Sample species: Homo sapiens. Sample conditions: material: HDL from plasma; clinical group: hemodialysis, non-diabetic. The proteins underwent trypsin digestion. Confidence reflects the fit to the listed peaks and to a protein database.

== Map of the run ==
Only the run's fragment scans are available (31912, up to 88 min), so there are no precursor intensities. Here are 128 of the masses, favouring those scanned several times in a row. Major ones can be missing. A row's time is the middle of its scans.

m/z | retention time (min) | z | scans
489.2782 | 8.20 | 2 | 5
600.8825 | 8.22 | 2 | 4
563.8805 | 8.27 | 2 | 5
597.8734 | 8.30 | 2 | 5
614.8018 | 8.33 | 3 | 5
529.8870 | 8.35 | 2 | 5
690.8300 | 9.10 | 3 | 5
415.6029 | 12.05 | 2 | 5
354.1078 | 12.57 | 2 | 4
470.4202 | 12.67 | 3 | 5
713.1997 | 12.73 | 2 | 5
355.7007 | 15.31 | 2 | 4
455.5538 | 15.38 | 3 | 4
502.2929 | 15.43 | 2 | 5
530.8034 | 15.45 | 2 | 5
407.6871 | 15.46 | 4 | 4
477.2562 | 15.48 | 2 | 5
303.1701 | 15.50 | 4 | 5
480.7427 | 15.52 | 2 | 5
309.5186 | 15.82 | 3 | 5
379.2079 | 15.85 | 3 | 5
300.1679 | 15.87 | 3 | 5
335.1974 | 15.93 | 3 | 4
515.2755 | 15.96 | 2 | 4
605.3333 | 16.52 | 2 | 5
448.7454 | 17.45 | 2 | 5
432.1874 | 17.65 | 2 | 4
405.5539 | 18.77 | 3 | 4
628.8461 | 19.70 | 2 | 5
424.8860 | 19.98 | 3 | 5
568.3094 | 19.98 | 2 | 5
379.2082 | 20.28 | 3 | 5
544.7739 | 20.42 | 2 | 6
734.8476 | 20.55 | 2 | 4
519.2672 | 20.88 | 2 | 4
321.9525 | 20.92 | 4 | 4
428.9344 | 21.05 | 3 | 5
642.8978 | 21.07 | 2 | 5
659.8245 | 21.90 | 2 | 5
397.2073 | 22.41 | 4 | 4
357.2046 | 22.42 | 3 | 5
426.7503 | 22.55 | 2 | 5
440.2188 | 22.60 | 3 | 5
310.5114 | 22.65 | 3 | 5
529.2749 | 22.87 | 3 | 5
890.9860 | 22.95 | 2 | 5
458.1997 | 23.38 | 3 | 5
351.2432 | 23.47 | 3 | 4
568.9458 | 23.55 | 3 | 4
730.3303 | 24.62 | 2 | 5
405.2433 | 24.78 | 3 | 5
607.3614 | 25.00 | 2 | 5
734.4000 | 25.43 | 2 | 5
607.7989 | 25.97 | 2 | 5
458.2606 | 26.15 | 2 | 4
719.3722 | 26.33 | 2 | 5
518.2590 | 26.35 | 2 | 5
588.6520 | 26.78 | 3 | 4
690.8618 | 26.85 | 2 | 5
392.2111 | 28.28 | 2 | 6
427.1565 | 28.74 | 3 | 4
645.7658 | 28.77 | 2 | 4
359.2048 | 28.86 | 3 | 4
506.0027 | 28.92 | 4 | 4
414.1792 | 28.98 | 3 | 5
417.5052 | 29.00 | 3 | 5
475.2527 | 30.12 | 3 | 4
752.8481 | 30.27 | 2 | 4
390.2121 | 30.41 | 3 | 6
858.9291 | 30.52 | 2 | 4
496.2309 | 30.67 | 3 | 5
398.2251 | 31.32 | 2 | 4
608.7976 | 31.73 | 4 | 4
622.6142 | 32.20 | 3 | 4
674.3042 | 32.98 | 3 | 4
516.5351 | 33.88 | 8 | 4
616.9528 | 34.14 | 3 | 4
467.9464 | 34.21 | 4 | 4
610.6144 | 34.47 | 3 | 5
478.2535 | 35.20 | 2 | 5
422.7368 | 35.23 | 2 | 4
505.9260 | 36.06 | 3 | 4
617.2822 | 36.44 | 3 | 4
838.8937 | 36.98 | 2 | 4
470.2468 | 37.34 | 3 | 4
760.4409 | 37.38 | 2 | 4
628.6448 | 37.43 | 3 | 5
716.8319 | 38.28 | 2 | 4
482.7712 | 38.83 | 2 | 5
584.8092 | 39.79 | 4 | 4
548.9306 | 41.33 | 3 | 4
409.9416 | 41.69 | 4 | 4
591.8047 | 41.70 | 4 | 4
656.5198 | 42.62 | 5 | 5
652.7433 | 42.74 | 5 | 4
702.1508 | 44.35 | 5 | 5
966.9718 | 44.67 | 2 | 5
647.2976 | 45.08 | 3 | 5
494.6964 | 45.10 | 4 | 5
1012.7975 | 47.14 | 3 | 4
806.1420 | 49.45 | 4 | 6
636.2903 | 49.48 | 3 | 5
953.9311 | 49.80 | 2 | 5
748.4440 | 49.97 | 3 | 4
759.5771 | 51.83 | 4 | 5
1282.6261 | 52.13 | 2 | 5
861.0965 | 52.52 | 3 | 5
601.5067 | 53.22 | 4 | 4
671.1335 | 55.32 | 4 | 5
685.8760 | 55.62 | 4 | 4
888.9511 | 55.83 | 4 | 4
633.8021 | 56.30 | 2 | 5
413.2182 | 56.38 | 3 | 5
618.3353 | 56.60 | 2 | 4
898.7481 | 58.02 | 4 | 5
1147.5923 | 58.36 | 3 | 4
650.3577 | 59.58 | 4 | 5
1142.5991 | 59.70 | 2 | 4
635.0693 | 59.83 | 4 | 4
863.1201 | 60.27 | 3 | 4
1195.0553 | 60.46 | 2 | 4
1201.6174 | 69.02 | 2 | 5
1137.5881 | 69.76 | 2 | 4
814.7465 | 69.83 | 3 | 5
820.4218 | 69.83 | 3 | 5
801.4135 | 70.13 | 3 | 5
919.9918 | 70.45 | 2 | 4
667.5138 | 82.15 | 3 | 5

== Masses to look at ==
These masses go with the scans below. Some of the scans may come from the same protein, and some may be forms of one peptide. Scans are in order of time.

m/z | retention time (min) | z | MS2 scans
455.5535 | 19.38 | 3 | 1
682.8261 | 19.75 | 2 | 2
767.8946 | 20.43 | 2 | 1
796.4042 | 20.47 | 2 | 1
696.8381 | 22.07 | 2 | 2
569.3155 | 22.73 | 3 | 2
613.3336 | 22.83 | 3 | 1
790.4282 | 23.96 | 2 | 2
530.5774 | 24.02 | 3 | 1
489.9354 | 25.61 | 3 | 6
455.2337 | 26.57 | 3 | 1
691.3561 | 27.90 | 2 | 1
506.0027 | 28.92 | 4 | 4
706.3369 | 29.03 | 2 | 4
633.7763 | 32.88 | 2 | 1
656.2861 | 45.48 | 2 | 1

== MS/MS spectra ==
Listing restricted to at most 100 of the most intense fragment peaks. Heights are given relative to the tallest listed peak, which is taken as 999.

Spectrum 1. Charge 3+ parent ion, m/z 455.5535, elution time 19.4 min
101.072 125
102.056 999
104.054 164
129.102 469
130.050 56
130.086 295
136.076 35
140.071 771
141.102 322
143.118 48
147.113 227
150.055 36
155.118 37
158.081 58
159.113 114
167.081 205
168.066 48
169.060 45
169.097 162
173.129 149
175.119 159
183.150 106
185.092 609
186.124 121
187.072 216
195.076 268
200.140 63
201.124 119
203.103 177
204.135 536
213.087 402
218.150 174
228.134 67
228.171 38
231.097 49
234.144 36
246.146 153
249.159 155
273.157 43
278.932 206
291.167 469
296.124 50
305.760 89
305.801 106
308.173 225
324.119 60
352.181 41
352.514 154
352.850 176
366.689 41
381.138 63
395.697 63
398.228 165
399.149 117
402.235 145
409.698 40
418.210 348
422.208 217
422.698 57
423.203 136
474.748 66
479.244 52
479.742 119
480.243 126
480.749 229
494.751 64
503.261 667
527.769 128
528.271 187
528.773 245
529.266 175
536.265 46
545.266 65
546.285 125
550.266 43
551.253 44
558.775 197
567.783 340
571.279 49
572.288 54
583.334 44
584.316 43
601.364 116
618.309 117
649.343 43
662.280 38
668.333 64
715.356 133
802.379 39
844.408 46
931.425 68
Labelled peaks:
* 102.056 = a1
* 503.261 = y8(2+)
* 129.102 = y1-H2O
* 213.087 = b2-H2O
* 418.210 = y6(2+)
* 567.783 = y9(2+)
* 130.086 = y1-NH3
* 147.113 = y1
* 422.208 = y3
* 558.775 = y9-H2O(2+)
* 203.103 = a2
* 104.054 = immonium M
* 101.072 = immonium Q
* 618.309 = y10(2+)
* 399.149 = b4-H2O
* 474.748 = y7(2+)
* 668.333 = b6-H2O
* 494.751 = y8-NH3(2+)
* 231.097 = b2
* 551.253 = y4
* 409.698 = y6-NH3(2+)
* 662.280 = y5-NH3
* 234.144 = y2
Best candidate: ETEGLRQEM(cam)SK
Probability correct: 0.20
Runners-up: ETEGLRQEMSK(cam) 0.15
The peaks do not settle the modification site.
From: Apolipoprotein A-I (APOA1, P02647), if the peptide is right

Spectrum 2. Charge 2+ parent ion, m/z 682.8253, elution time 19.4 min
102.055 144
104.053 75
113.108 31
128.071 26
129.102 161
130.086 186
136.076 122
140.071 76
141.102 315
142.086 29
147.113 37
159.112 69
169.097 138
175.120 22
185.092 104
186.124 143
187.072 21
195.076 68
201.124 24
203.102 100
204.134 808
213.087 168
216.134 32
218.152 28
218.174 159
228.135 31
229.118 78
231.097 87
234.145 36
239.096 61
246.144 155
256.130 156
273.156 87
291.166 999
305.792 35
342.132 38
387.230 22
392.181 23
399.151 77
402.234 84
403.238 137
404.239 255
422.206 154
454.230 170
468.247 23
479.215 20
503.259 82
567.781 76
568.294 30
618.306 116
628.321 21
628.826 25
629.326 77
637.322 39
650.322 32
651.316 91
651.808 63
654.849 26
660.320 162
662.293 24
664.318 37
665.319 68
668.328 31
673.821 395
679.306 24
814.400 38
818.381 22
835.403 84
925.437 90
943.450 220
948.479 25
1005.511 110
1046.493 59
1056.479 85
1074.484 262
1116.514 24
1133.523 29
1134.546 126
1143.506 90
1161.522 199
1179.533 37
Labelled peaks: -
Best candidate: unassigned

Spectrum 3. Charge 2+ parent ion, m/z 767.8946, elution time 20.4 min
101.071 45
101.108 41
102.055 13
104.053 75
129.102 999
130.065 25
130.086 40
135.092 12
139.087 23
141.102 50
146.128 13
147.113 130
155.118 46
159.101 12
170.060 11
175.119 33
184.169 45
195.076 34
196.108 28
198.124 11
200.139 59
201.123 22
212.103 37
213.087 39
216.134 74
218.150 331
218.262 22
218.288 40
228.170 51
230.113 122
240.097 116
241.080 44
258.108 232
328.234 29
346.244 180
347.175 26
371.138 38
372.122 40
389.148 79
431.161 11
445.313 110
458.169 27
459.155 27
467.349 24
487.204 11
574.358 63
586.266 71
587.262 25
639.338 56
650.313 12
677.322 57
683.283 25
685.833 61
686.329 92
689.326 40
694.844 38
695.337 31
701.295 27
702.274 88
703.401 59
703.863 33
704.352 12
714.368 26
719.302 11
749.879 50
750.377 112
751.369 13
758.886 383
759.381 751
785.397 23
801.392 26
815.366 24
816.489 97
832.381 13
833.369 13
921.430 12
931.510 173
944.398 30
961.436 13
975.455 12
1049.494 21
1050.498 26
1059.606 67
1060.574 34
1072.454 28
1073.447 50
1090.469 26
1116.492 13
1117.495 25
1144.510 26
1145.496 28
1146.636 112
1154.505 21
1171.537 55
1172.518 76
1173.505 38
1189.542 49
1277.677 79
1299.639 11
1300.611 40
Labelled peaks:
* 129.102 = y1-H2O
* 759.381 = precursor-NH3(2+)
* 758.886 = precursor-H2O(2+)
* 218.150 = y2
* 258.108 = b2
* 346.244 = y3
* 931.510 = y8
* 147.113 = y1
* 230.113 = a2
* 240.097 = b2-H2O
* 1146.636 = y10
* 445.313 = y4
* 816.489 = y7
* 686.329 = b12-NH3(2+)
* 702.274 = b6-NH3
* 1277.677 = y11
* 389.148 = b3
* 1172.518 = b10-NH3
* 104.053 = immonium M
* 216.134 = internal SK
* 586.266 = b5-H2O
* 1059.606 = y9
* 574.358 = y5
* 685.833 = b12-H2O(2+)
* 200.139 = y2-H2O
* 703.401 = y6
* 639.338 = y11(2+)
* 1171.537 = b10-H2O
* 228.170 = internal VK
* 1073.447 = b9-NH3
* 1189.542 = b10
* 101.071 = a1
* 241.080 = b2-NH3
* 101.108 = immonium K
* 130.086 = y1-NH3
* 1300.611 = b11-NH3
* 372.122 = b3-NH3
* 371.138 = b3-H2O
* 694.844 = b12(2+)
* 703.863 = y12(2+)
* 944.398 = b8-NH3
* 328.234 = y3-H2O
* 1072.454 = b9-H2O
* 458.169 = b4-H2O
* 701.295 = b6-H2O
* 459.155 = b4-NH3
* 347.175 = internal MSK
* 1090.469 = b9
* 815.366 = b7-NH3
* 201.123 = y2-NH3
* 102.055 = immonium E
* 832.381 = b7
* 961.436 = b8
* 650.313 = b11-H2O(2+)
* 198.124 = internal SK-H2O
* 487.204 = internal DLEE
* 719.302 = b6
Best candidate: QEMSKDLEEVKAK
Probability correct: 0.99
From: Apolipoprotein A-I (APOA1, P02647)

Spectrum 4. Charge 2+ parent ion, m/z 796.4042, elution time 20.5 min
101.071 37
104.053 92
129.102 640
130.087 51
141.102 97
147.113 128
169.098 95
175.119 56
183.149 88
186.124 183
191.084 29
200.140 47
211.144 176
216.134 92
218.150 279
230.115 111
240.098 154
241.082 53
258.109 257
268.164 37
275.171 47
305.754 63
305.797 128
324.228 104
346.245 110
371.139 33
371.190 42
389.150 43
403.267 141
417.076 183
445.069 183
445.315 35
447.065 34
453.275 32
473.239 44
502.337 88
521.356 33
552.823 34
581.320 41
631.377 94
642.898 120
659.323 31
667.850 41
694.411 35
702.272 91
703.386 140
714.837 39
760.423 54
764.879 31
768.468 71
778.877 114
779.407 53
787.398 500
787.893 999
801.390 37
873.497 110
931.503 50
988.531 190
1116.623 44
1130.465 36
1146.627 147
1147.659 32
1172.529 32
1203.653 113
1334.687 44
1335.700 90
Labelled peaks:
* 787.893 = precursor-NH3(2+)
* 129.102 = y1-H2O
* 787.398 = precursor-H2O(2+)
* 218.150 = y2
* 258.109 = b2
* 988.531 = y8
* 240.098 = b2-H2O
* 147.113 = y1
* 1203.653 = y10
* 230.115 = a2
* 873.497 = y7
* 346.245 = y3
* 631.377 = y5
* 104.053 = immonium M
* 216.134 = internal SK
* 702.272 = b6-NH3
* 760.423 = y6
* 241.082 = b2-NH3
* 130.087 = y1-NH3
* 200.140 = y2-H2O
* 1116.623 = y9
* 1334.687 = y11
* 389.150 = b3
* 667.850 = y11(2+)
* 714.837 = b12-NH3(2+)
* 101.071 = a1
* 1130.465 = b9-NH3
* 445.315 = y4
* 371.139 = b3-H2O
Best candidate: QEMSKDLEE(cam)VKAK
Probability correct: 0.40
Runners-up: QEMSKDLEEVK(cam)AK 0.30
The peaks do not settle the modification site.
From: Apolipoprotein A-I (APOA1, P02647), if the peptide is right

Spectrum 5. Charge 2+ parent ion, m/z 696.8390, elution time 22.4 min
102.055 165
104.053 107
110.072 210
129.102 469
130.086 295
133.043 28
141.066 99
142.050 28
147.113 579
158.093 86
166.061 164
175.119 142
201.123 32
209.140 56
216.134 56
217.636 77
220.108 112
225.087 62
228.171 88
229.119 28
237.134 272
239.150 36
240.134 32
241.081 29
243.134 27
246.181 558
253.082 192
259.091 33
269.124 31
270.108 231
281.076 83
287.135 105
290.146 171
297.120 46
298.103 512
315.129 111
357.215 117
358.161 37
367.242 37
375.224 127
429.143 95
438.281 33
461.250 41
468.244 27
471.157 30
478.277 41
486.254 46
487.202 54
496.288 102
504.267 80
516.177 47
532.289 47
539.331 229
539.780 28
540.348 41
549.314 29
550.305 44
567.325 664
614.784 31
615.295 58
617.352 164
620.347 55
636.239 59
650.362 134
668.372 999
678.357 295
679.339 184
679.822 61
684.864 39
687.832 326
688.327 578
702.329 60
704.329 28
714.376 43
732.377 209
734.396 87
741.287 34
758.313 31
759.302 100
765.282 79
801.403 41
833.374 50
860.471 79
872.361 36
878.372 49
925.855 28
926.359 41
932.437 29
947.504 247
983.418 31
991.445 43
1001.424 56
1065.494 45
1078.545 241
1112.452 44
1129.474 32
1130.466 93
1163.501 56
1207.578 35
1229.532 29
Labelled peaks:
* 147.113 = y1
* 688.327 = precursor-NH3(2+)
* 246.181 = y2
* 298.103 = b2-NH3
* 129.102 = y1-H2O
* 687.832 = precursor-H2O(2+)
* 130.086 = y1-NH3
* 947.504 = y8
* 1078.545 = y9
* 732.377 = y6
* 102.055 = immonium E
* 617.352 = y5
* 375.224 = y3
* 357.215 = y3-H2O
* 315.129 = b2
* 104.053 = immonium M
* 287.135 = a2
* 759.302 = b6-NH3
* 429.143 = b3-NH3
* 1130.466 = b9-NH3
* 228.171 = y2-H2O
* 504.267 = y4
* 860.471 = y7
* 216.134 = internal SK
* 1001.424 = b8-NH3
* 487.202 = internal DLEE
* 516.177 = b4-NH3
* 486.254 = y4-H2O
* 297.120 = b2-H2O
* 358.161 = internal DLE
* 259.091 = internal EE
* 1129.474 = b9-H2O
* 201.123 = internal DL-CO
* 758.313 = b6-H2O
* 614.784 = b10-H2O(2+)
* 241.081 = internal EE-H2O
* 1229.532 = b10-NH3
* 229.119 = internal DL
* 539.780 = y9(2+)
* 243.134 = internal LE
Best candidate: QE(cam)MSKDLEEVK
Probability correct: 0.75
Runners-up: (cam)-QEMSKDLEEVK 0.10
The peaks do not settle the modification site.
From: Apolipoprotein A-I (APOA1, P02647)

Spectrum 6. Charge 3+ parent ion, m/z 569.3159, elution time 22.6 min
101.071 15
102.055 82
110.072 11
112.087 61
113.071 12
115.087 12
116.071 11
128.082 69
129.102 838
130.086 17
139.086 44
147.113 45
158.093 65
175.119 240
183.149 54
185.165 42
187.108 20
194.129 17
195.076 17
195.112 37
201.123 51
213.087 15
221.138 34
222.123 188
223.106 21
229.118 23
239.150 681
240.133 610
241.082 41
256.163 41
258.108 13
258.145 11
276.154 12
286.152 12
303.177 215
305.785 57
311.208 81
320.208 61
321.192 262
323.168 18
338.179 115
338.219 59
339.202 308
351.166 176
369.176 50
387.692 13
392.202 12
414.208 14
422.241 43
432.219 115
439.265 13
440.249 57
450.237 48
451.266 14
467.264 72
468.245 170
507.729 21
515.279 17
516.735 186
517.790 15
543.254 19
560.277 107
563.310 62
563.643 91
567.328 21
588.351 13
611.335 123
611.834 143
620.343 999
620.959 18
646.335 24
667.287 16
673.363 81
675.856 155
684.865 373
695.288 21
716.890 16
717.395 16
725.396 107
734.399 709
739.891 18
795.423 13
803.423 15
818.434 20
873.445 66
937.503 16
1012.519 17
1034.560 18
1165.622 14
Labelled peaks: -
Best candidate: unassigned

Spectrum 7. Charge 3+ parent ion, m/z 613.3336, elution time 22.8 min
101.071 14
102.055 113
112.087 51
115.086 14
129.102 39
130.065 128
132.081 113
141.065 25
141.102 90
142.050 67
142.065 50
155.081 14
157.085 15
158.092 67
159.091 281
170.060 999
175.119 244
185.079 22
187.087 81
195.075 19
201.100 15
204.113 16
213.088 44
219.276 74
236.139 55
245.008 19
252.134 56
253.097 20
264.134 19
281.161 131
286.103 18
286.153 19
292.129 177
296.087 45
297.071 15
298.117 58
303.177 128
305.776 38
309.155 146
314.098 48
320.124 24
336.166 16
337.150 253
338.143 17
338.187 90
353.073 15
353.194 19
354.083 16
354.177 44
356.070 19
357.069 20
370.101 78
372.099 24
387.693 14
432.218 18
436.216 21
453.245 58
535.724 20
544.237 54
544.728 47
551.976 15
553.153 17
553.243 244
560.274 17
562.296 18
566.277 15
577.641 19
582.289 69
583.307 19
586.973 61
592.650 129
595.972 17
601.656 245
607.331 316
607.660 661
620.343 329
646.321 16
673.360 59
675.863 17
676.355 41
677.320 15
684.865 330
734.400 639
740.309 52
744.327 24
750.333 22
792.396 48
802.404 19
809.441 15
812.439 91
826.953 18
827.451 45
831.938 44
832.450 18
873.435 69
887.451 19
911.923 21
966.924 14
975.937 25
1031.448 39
Labelled peaks:
* 607.660 = precursor-NH3(3+)
* 734.400 = y13(2+)
* 684.865 = y12(2+)
* 620.343 = y11(2+)
* 607.331 = precursor-H2O(3+)
* 175.119 = y1
* 303.177 = y3
* 102.055 = immonium E
* 873.435 = y8
* 158.092 = y1-NH3
* 673.360 = y6
* 112.087 = immonium R-NH3
* 676.355 = y12-NH3(2+)
* 583.307 = b9(2+)
* 802.404 = y7
* 286.153 = y3-NH3
* 432.218 = y4
* 675.863 = y12-H2O(2+)
* 560.274 = y5
* 809.441 = b6
* 101.071 = a1
Best candidate: QK(glut)VEPLRAELQEGAR
Probability correct: 0.85
From: Apolipoprotein A-I (APOA1, P02647)

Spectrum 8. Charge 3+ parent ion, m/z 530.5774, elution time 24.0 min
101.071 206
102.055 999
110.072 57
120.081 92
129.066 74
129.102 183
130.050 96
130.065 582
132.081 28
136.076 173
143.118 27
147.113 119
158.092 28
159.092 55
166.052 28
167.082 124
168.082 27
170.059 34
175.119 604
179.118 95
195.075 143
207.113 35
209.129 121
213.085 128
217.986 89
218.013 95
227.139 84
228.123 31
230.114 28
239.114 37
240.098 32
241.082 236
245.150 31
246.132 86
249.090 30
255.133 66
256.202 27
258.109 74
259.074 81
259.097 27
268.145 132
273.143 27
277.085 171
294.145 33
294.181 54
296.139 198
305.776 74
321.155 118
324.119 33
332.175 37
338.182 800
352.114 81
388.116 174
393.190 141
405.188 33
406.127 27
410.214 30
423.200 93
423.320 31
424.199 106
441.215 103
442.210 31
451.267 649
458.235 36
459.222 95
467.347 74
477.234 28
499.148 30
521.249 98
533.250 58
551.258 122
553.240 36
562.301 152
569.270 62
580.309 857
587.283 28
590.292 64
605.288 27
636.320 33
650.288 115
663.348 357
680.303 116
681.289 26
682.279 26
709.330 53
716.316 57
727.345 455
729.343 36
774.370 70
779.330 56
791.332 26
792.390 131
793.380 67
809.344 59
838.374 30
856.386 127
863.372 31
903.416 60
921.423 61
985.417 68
Labelled peaks:
* 102.055 = immonium E
* 580.309 = y4
* 338.182 = y2
* 451.267 = y3
* 175.119 = y1
* 727.345 = y5
* 663.348 = y5-CH4SO
* 101.071 = immonium Q
* 388.116 = internal EEM(ox)-H2O
* 136.076 = immonium Y
* 562.301 = y4-H2O
* 792.390 = y6-CH4SO
* 856.386 = y6
* 321.155 = y2-NH3
* 650.288 = y9(2+)
* 459.222 = b2-H2O
* 159.092 = immonium W
* 709.330 = y5-H2O
* 294.145 = b3-H2O(2+)
* 863.372 = b5
* 838.374 = y6-H2O
* 587.283 = b3-H2O
* 230.114 = b2-H2O(2+)
* 158.092 = y1-NH3
* 477.234 = b2
* 605.288 = b3
* 406.127 = internal EEM(ox)
Best candidate: K(hex)WQEEM(ox)ELYR
Probability correct: 0.90
From: Apolipoprotein A-I (APOA1, P02647)

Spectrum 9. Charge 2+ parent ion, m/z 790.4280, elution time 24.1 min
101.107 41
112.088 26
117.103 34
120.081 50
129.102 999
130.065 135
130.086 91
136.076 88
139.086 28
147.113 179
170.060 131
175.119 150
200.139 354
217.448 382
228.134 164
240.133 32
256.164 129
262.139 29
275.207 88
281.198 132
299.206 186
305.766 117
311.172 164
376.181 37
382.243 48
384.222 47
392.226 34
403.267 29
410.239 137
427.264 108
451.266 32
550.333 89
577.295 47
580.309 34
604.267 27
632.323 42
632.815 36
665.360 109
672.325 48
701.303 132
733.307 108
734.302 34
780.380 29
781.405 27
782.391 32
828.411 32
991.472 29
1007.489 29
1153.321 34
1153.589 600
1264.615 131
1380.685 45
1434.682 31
Labelled peaks:
* 129.102 = y1-H2O
* 1153.589 = y9
* 200.139 = b2
* 299.206 = b3
* 147.113 = y1
* 228.134 = internal VQ
* 410.239 = b4-NH3
* 281.198 = b3-H2O
* 1264.615 = y10-NH3
* 665.360 = y5
* 427.264 = b4
* 130.086 = y1-NH3
* 550.333 = y4
* 275.207 = y2
* 136.076 = immonium Y
* 120.081 = immonium F
* 577.295 = y9(2+)
* 632.323 = y10-H2O(2+)
* 101.107 = immonium K
* 632.815 = y10-NH3(2+)
* 392.226 = b7-NH3(2+)
* 780.380 = y6
* 403.267 = y3
Best candidate: AKVQPYLDDFQKK
Probability correct: 0.99
From: Apolipoprotein A-I (APOA1, P02647)

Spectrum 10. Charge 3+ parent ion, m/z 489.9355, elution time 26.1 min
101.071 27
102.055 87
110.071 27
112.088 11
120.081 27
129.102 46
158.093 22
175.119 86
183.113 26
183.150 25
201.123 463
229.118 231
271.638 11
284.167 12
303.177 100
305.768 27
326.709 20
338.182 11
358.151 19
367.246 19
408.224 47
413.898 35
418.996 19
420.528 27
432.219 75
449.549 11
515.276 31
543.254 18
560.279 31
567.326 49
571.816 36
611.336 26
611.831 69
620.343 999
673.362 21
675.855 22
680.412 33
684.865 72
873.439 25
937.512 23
Compared with scan 7, this peptide measures about 370.19 Da lighter. The peaks in common include scan 7's y1, y3, y4, y5, y6, y8, y11(2+) and y12(2+).
Labelled peaks:
* 620.343 = y11(2+)
* 201.123 = a2
* 229.118 = b2
* 303.177 = y3
* 102.055 = immonium E
* 175.119 = y1
* 432.219 = y4
* 684.865 = y12(2+)
* 611.831 = b11(2+)
* 567.326 = internal PLRAE
* 571.816 = y10(2+)
* 413.898 = y11(3+)
* 680.412 = internal PLRAEL
* 560.279 = y5
* 515.276 = y9(2+)
* 101.071 = immonium Q
* 611.336 = y11-H2O(2+)
* 873.439 = y8
* 675.855 = y12-H2O(2+)
* 158.093 = y1-NH3
* 673.362 = y6
* 367.246 = internal PLR
* 543.254 = y5-NH3
* 112.088 = immonium R-NH3
* 271.638 = y5-H2O(2+)
Best candidate: VEPLRAELQEGAR
Probability correct: 0.99
From: Apolipoprotein A-I (APOA1, P02647)

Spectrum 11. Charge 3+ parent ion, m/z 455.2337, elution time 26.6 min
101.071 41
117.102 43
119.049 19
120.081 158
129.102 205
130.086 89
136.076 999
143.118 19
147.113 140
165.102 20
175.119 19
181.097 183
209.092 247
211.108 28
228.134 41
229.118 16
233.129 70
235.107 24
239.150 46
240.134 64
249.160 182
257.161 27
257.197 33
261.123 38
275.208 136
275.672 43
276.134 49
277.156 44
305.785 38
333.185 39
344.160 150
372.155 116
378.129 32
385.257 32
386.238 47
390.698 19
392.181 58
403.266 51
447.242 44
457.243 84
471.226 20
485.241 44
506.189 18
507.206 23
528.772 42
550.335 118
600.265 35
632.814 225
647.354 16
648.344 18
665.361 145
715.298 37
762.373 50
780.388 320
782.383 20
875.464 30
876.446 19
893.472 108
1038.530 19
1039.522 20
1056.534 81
Against scan 9, the neutral mass is about 216.16 Da lighter. The peaks in common include scan 9's y1, y2, y3, y4, y5 and y6. Moved by the same mass: scan 9's b4 to 211.108 (b2 here).
Labelled peaks:
* 136.076 = immonium Y
* 780.388 = y6
* 209.092 = internal Q(-nh3)P
* 632.814 = y10(2+)
* 129.102 = y1-H2O
* 181.097 = internal Q(-nh3)P-CO
* 249.160 = internal YL-CO
* 120.081 = immonium F
* 665.361 = y5
* 147.113 = y1
* 275.208 = y2
* 550.335 = y4
* 372.155 = internal Q(-nh3)PY
* 893.472 = y7
* 130.086 = y1-NH3
* 1056.534 = y8
* 233.129 = internal PY-CO
* 392.181 = internal YLD
* 403.266 = y3
* 762.373 = y6-H2O
* 276.134 = internal FQ
* 386.238 = y3-NH3
* 485.241 = internal Q(-nh3)PYL
* 277.156 = internal YL
* 447.242 = y7(2+)
* 275.672 = y4(2+)
* 528.772 = y8(2+)
* 101.071 = immonium Q
* 333.185 = y5(2+)
* 261.123 = internal PY
* 257.197 = y2-H2O
* 385.257 = y3-H2O
* 378.129 = internal DDF
* 875.464 = y7-H2O
* 211.108 = b2
* 257.161 = internal QK
* 507.206 = internal YLDD
* 471.226 = b4
* 1038.530 = y8-H2O
* 876.446 = y7-NH3
* 390.698 = y6(2+)
* 506.189 = internal DDFQ
* 229.118 = internal LD
* 647.354 = y5-H2O
Best candidate: VQ(-nh3)PYLDDFQKK
Probability correct: 0.55
From: Apolipoprotein A-I (APOA1, P02647), if the peptide is right

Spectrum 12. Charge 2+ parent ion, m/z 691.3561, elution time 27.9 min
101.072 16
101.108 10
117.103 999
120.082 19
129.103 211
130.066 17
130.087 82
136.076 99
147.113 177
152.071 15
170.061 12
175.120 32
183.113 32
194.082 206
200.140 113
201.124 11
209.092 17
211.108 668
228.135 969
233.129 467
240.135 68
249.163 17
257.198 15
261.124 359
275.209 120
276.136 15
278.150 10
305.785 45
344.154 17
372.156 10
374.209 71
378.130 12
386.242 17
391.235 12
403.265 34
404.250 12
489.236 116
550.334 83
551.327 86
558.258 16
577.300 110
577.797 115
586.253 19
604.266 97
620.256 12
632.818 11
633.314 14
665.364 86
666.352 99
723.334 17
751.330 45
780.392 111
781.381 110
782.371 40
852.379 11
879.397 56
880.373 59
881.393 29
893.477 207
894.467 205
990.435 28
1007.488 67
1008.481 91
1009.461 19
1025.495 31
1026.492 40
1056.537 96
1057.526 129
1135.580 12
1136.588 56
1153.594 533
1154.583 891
Labelled peaks:
* 228.135 = b2
* 1154.583 = y9
* 211.108 = b2-NH3
* 233.129 = internal PY-CO
* 261.124 = internal PY
* 129.103 = y1-H2O
* 894.467 = y7
* 147.113 = y1
* 1057.526 = y8
* 275.209 = y2
* 489.236 = internal PYLD
* 577.797 = y9(2+)
* 200.140 = a2
* 781.381 = y6
* 136.076 = immonium Y
* 666.352 = y5
* 604.266 = internal PYLDD
* 551.327 = y4
* 130.087 = y1-NH3
* 374.209 = internal PYL
* 1136.588 = y9-H2O
* 120.082 = immonium F
* 386.242 = y3-H2O
* 101.072 = immonium Q
* 257.198 = y2-H2O
* 633.314 = y10-NH3(2+)
* 378.130 = internal DDF
* 404.250 = y3
* 632.818 = y10-H2O(2+)
* 101.108 = immonium K
Best candidate: VQPYLDDFQ(deam)KK
Probability correct: 0.90
From: Apolipoprotein A-I (APOA1, P02647)

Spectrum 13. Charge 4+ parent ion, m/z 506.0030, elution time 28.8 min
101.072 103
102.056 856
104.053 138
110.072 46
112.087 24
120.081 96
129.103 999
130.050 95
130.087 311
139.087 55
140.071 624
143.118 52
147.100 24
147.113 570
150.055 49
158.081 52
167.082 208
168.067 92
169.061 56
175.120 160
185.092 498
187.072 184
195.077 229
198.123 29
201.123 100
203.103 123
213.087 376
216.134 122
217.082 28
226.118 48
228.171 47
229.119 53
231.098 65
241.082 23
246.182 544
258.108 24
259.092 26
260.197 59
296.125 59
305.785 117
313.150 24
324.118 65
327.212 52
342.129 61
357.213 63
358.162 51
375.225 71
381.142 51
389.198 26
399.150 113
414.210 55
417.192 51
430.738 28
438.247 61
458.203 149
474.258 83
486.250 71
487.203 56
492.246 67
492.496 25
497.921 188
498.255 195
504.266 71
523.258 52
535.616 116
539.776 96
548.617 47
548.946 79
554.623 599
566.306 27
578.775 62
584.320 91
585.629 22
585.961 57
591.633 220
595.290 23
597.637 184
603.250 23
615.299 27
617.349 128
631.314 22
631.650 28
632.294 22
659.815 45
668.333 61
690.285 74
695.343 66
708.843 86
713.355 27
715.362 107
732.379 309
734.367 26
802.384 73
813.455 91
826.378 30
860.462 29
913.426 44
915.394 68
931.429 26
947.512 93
Labelled peaks:
* 129.103 = y1-H2O
* 102.056 = a1
* 554.623 = y14(3+)
* 147.113 = y1
* 246.182 = y2
* 213.087 = b2-H2O
* 130.087 = y1-NH3
* 732.379 = y6
* 498.255 = y12(3+) iso1
* 497.921 = y12(3+)
* 187.072 = internal EG
* 597.637 = y15(3+)
* 104.053 = immonium M
* 617.349 = y5
* 203.103 = a2
* 216.134 = internal SK
* 535.616 = y13(3+)
* 399.150 = b4-H2O
* 101.072 = immonium Q
* 201.123 = internal DL-CO
* 539.776 = y9(2+)
* 947.512 = y8
* 474.258 = y8(2+)
* 375.225 = y3
* 504.266 = y4
* 231.098 = b2
* 357.213 = y3-H2O
* 342.129 = b3-H2O
* 668.333 = y11(2+)
* 487.203 = internal DLEE
* 169.061 = internal EG-H2O
* 414.210 = internal RQE
* 229.119 = internal DL
* 327.212 = internal GLR
* 358.162 = internal DLE
* 228.171 = y2-H2O
* 659.815 = y11-NH3(2+)
* 198.123 = internal SK-H2O
* 631.650 = y16(3+) iso1
* 430.738 = y7(2+)
* 259.092 = internal EE
* 258.108 = internal QE
* 112.087 = immonium R-NH3
* 241.082 = internal EE-H2O
* 595.290 = y10-H2O(2+)
* 631.314 = y16(3+)
Best candidate: ETEGLRQEMSKDLEEVK
Probability correct: 0.99
From: Apolipoprotein A-I (APOA1, P02647)

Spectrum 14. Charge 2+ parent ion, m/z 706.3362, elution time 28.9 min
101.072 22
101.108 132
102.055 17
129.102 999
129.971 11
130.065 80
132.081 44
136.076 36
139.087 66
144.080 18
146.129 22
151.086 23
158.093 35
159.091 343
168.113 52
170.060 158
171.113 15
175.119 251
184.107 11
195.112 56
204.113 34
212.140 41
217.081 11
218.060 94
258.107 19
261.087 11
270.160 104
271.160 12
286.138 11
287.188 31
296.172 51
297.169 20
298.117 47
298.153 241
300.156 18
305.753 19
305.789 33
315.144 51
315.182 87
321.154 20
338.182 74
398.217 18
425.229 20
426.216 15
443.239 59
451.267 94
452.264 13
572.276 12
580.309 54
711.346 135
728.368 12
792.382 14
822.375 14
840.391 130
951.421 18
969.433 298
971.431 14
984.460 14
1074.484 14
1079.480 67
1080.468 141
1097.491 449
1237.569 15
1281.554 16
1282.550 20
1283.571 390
Relative to scan 8, this peptide measures about 178.05 Da lighter. Shared peaks include that scan's y1, y2, y3 and y4.
Labelled peaks:
* 1097.491 = y8
* 1283.571 = y9
* 159.091 = immonium W
* 969.433 = y7
* 175.119 = y1
* 298.153 = b2-NH3
* 1080.468 = y8-NH3
* 711.346 = y5
* 101.108 = a1
* 840.391 = y6
* 451.267 = y3
* 315.182 = b2
* 338.182 = y2
* 1079.480 = y8-H2O
* 443.239 = b3
* 580.309 = y4
* 315.144 = internal WQ
* 136.076 = immonium Y
* 158.093 = y1-NH3
* 287.188 = a2
* 101.072 = immonium Q
* 425.229 = b3-H2O
* 321.154 = y2-NH3
* 297.169 = b2-H2O
* 258.107 = internal QE
* 951.421 = y7-H2O
* 102.055 = immonium E
* 426.216 = b3-NH3
* 1074.484 = b8
* 822.375 = y6-H2O
* 572.276 = b4
Best candidate: KWQEEMELYR
Probability correct: 0.99
From: Apolipoprotein A-I (APOA1, P02647)

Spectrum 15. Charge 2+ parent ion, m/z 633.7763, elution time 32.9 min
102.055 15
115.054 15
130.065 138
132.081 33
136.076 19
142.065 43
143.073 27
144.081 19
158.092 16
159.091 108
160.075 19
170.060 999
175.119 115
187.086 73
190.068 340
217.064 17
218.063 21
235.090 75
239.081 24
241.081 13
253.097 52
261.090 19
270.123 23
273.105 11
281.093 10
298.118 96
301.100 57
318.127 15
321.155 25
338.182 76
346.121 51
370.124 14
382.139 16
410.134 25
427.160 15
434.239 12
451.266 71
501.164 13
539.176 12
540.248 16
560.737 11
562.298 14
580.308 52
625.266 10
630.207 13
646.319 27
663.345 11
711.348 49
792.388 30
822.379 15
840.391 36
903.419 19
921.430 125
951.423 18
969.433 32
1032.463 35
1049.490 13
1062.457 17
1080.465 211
Against scan 14, this peptide measures about 145.12 Da lighter. The peaks in common include that scan's y1, y2, y3, y4, y5, y6 and y7. Shifted by that mass: that scan's b3 to 298.118 (b2 here), b4 to 427.160 (b3 here).
Labelled peaks:
* 1080.465 = y8
* 175.119 = y1
* 159.091 = immonium W
* 298.118 = b2
* 338.182 = y2
* 451.266 = y3
* 580.308 = y4
* 711.348 = y5
* 840.391 = y6
* 969.433 = y7
* 321.155 = y2-NH3
* 410.134 = b3-NH3
* 270.123 = a2
* 136.076 = immonium Y
* 951.423 = y7-H2O
* 1062.457 = y8-H2O
* 158.092 = y1-NH3
* 102.055 = immonium E
* 822.379 = y6-H2O
* 427.160 = b3
* 370.124 = internal Q(-nh3)EE
* 562.298 = y4-H2O
* 501.164 = internal Q(-nh3)EEM
* 539.176 = b4-NH3
* 434.239 = y3-NH3
* 625.266 = precursor-NH3(2+)
* 281.093 = b2-NH3
Best candidate: WQ(-nh3)EEMELYR
Probability correct: 0.75
From: Apolipoprotein A-I (APOA1, P02647), if the peptide is right

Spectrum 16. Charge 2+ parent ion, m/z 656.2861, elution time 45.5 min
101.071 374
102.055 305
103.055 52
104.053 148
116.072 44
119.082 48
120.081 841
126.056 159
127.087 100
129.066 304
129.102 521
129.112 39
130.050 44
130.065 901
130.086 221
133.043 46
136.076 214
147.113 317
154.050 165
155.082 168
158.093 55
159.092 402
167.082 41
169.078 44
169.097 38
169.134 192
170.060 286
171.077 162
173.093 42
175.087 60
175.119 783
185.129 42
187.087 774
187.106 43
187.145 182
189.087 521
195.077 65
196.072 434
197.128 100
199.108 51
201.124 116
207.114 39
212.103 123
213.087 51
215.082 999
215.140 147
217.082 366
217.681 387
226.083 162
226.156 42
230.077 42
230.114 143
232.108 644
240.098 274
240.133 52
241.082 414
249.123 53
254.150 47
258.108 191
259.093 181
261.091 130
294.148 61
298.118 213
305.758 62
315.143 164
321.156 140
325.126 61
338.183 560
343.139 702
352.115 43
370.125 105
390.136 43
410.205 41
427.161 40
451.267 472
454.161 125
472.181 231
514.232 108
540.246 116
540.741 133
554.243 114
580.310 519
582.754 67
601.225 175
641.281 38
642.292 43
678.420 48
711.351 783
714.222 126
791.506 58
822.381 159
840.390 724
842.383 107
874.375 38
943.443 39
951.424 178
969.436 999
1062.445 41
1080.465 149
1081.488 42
Relative to scan 14, the neutral mass is about 100.10 Da lighter. Shared peaks include scan 14's y1, y2, y3, y4, y5, y6 and y7. Moved by the same mass: that scan's b2 to 215.082 (b1 here), b3 to 343.139 (b2 here), b4 to 472.181 (b3 here).
Labelled peaks:
* 215.082 = b1
* 969.436 = y7
* 175.119 = y1
* 711.351 = y5
* 187.087 = a1
* 840.390 = y6
* 343.139 = b2
* 338.183 = y2
* 580.310 = y4
* 451.267 = y3
* 241.082 = internal EE-H2O
* 159.092 = immonium W
* 101.071 = immonium Q
* 102.055 = immonium E
* 240.098 = internal QE-H2O
* 472.181 = b3
* 136.076 = immonium Y
* 258.108 = internal QE
* 259.093 = internal EE
* 951.424 = y7-H2O
* 601.225 = b4
* 315.143 = a2
* 822.381 = y6-H2O
* 1080.465 = y8-NH3
* 104.053 = immonium M
* 230.114 = internal QE-CO
* 321.156 = y2-NH3
* 540.741 = y8-NH3(2+)
* 261.091 = internal EM
* 540.246 = y8-H2O(2+)
* 325.126 = b2-H2O
* 158.093 = y1-NH3
* 390.136 = internal EEM
* 129.112 = immonium R
Best candidate: (fo)-WQEEMELYR
Probability correct: 0.90
From: Apolipoprotein A-I (APOA1, P02647)

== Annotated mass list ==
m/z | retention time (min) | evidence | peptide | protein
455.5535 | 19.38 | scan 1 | ETEGLRQEM(cam)SK (only a guess) | APOA1, if the peptide is right
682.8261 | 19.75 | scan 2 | unknown | -
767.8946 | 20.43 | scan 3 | QEMSKDLEEVKAK | APOA1
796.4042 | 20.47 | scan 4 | QEMSKDLEE(cam)VKAK (only a guess) | APOA1, if the peptide is right
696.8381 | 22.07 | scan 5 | QE(cam)MSKDLEEVK (site uncertain) | APOA1
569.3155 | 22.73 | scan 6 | unknown | -
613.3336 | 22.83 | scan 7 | QK(glut)VEPLRAELQEGAR | APOA1
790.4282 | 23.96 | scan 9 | AKVQPYLDDFQKK | APOA1
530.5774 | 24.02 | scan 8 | K(hex)WQEEM(ox)ELYR | APOA1
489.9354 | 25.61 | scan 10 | VEPLRAELQEGAR | APOA1
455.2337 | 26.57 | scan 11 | VQ(-nh3)PYLDDFQKK (uncertain) | APOA1, if the peptide is right
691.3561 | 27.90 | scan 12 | VQPYLDDFQ(deam)KK | APOA1
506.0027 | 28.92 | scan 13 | ETEGLRQEMSKDLEEVK | APOA1
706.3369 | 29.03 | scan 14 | KWQEEMELYR | APOA1
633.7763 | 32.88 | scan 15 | WQ(-nh3)EEMELYR (uncertain) | APOA1, if the peptide is right
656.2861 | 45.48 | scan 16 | (fo)-WQEEMELYR | APOA1

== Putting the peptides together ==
- Scans 3, 5, 7, 8, 9, 10, 12, 13, 14 and 16: 9 peptides of Apolipoprotein A-I (APOA1, P02647). These scans cover residues 102-155 of its 267 residues. Scans 1, 4, 11 and 15 may belong here too.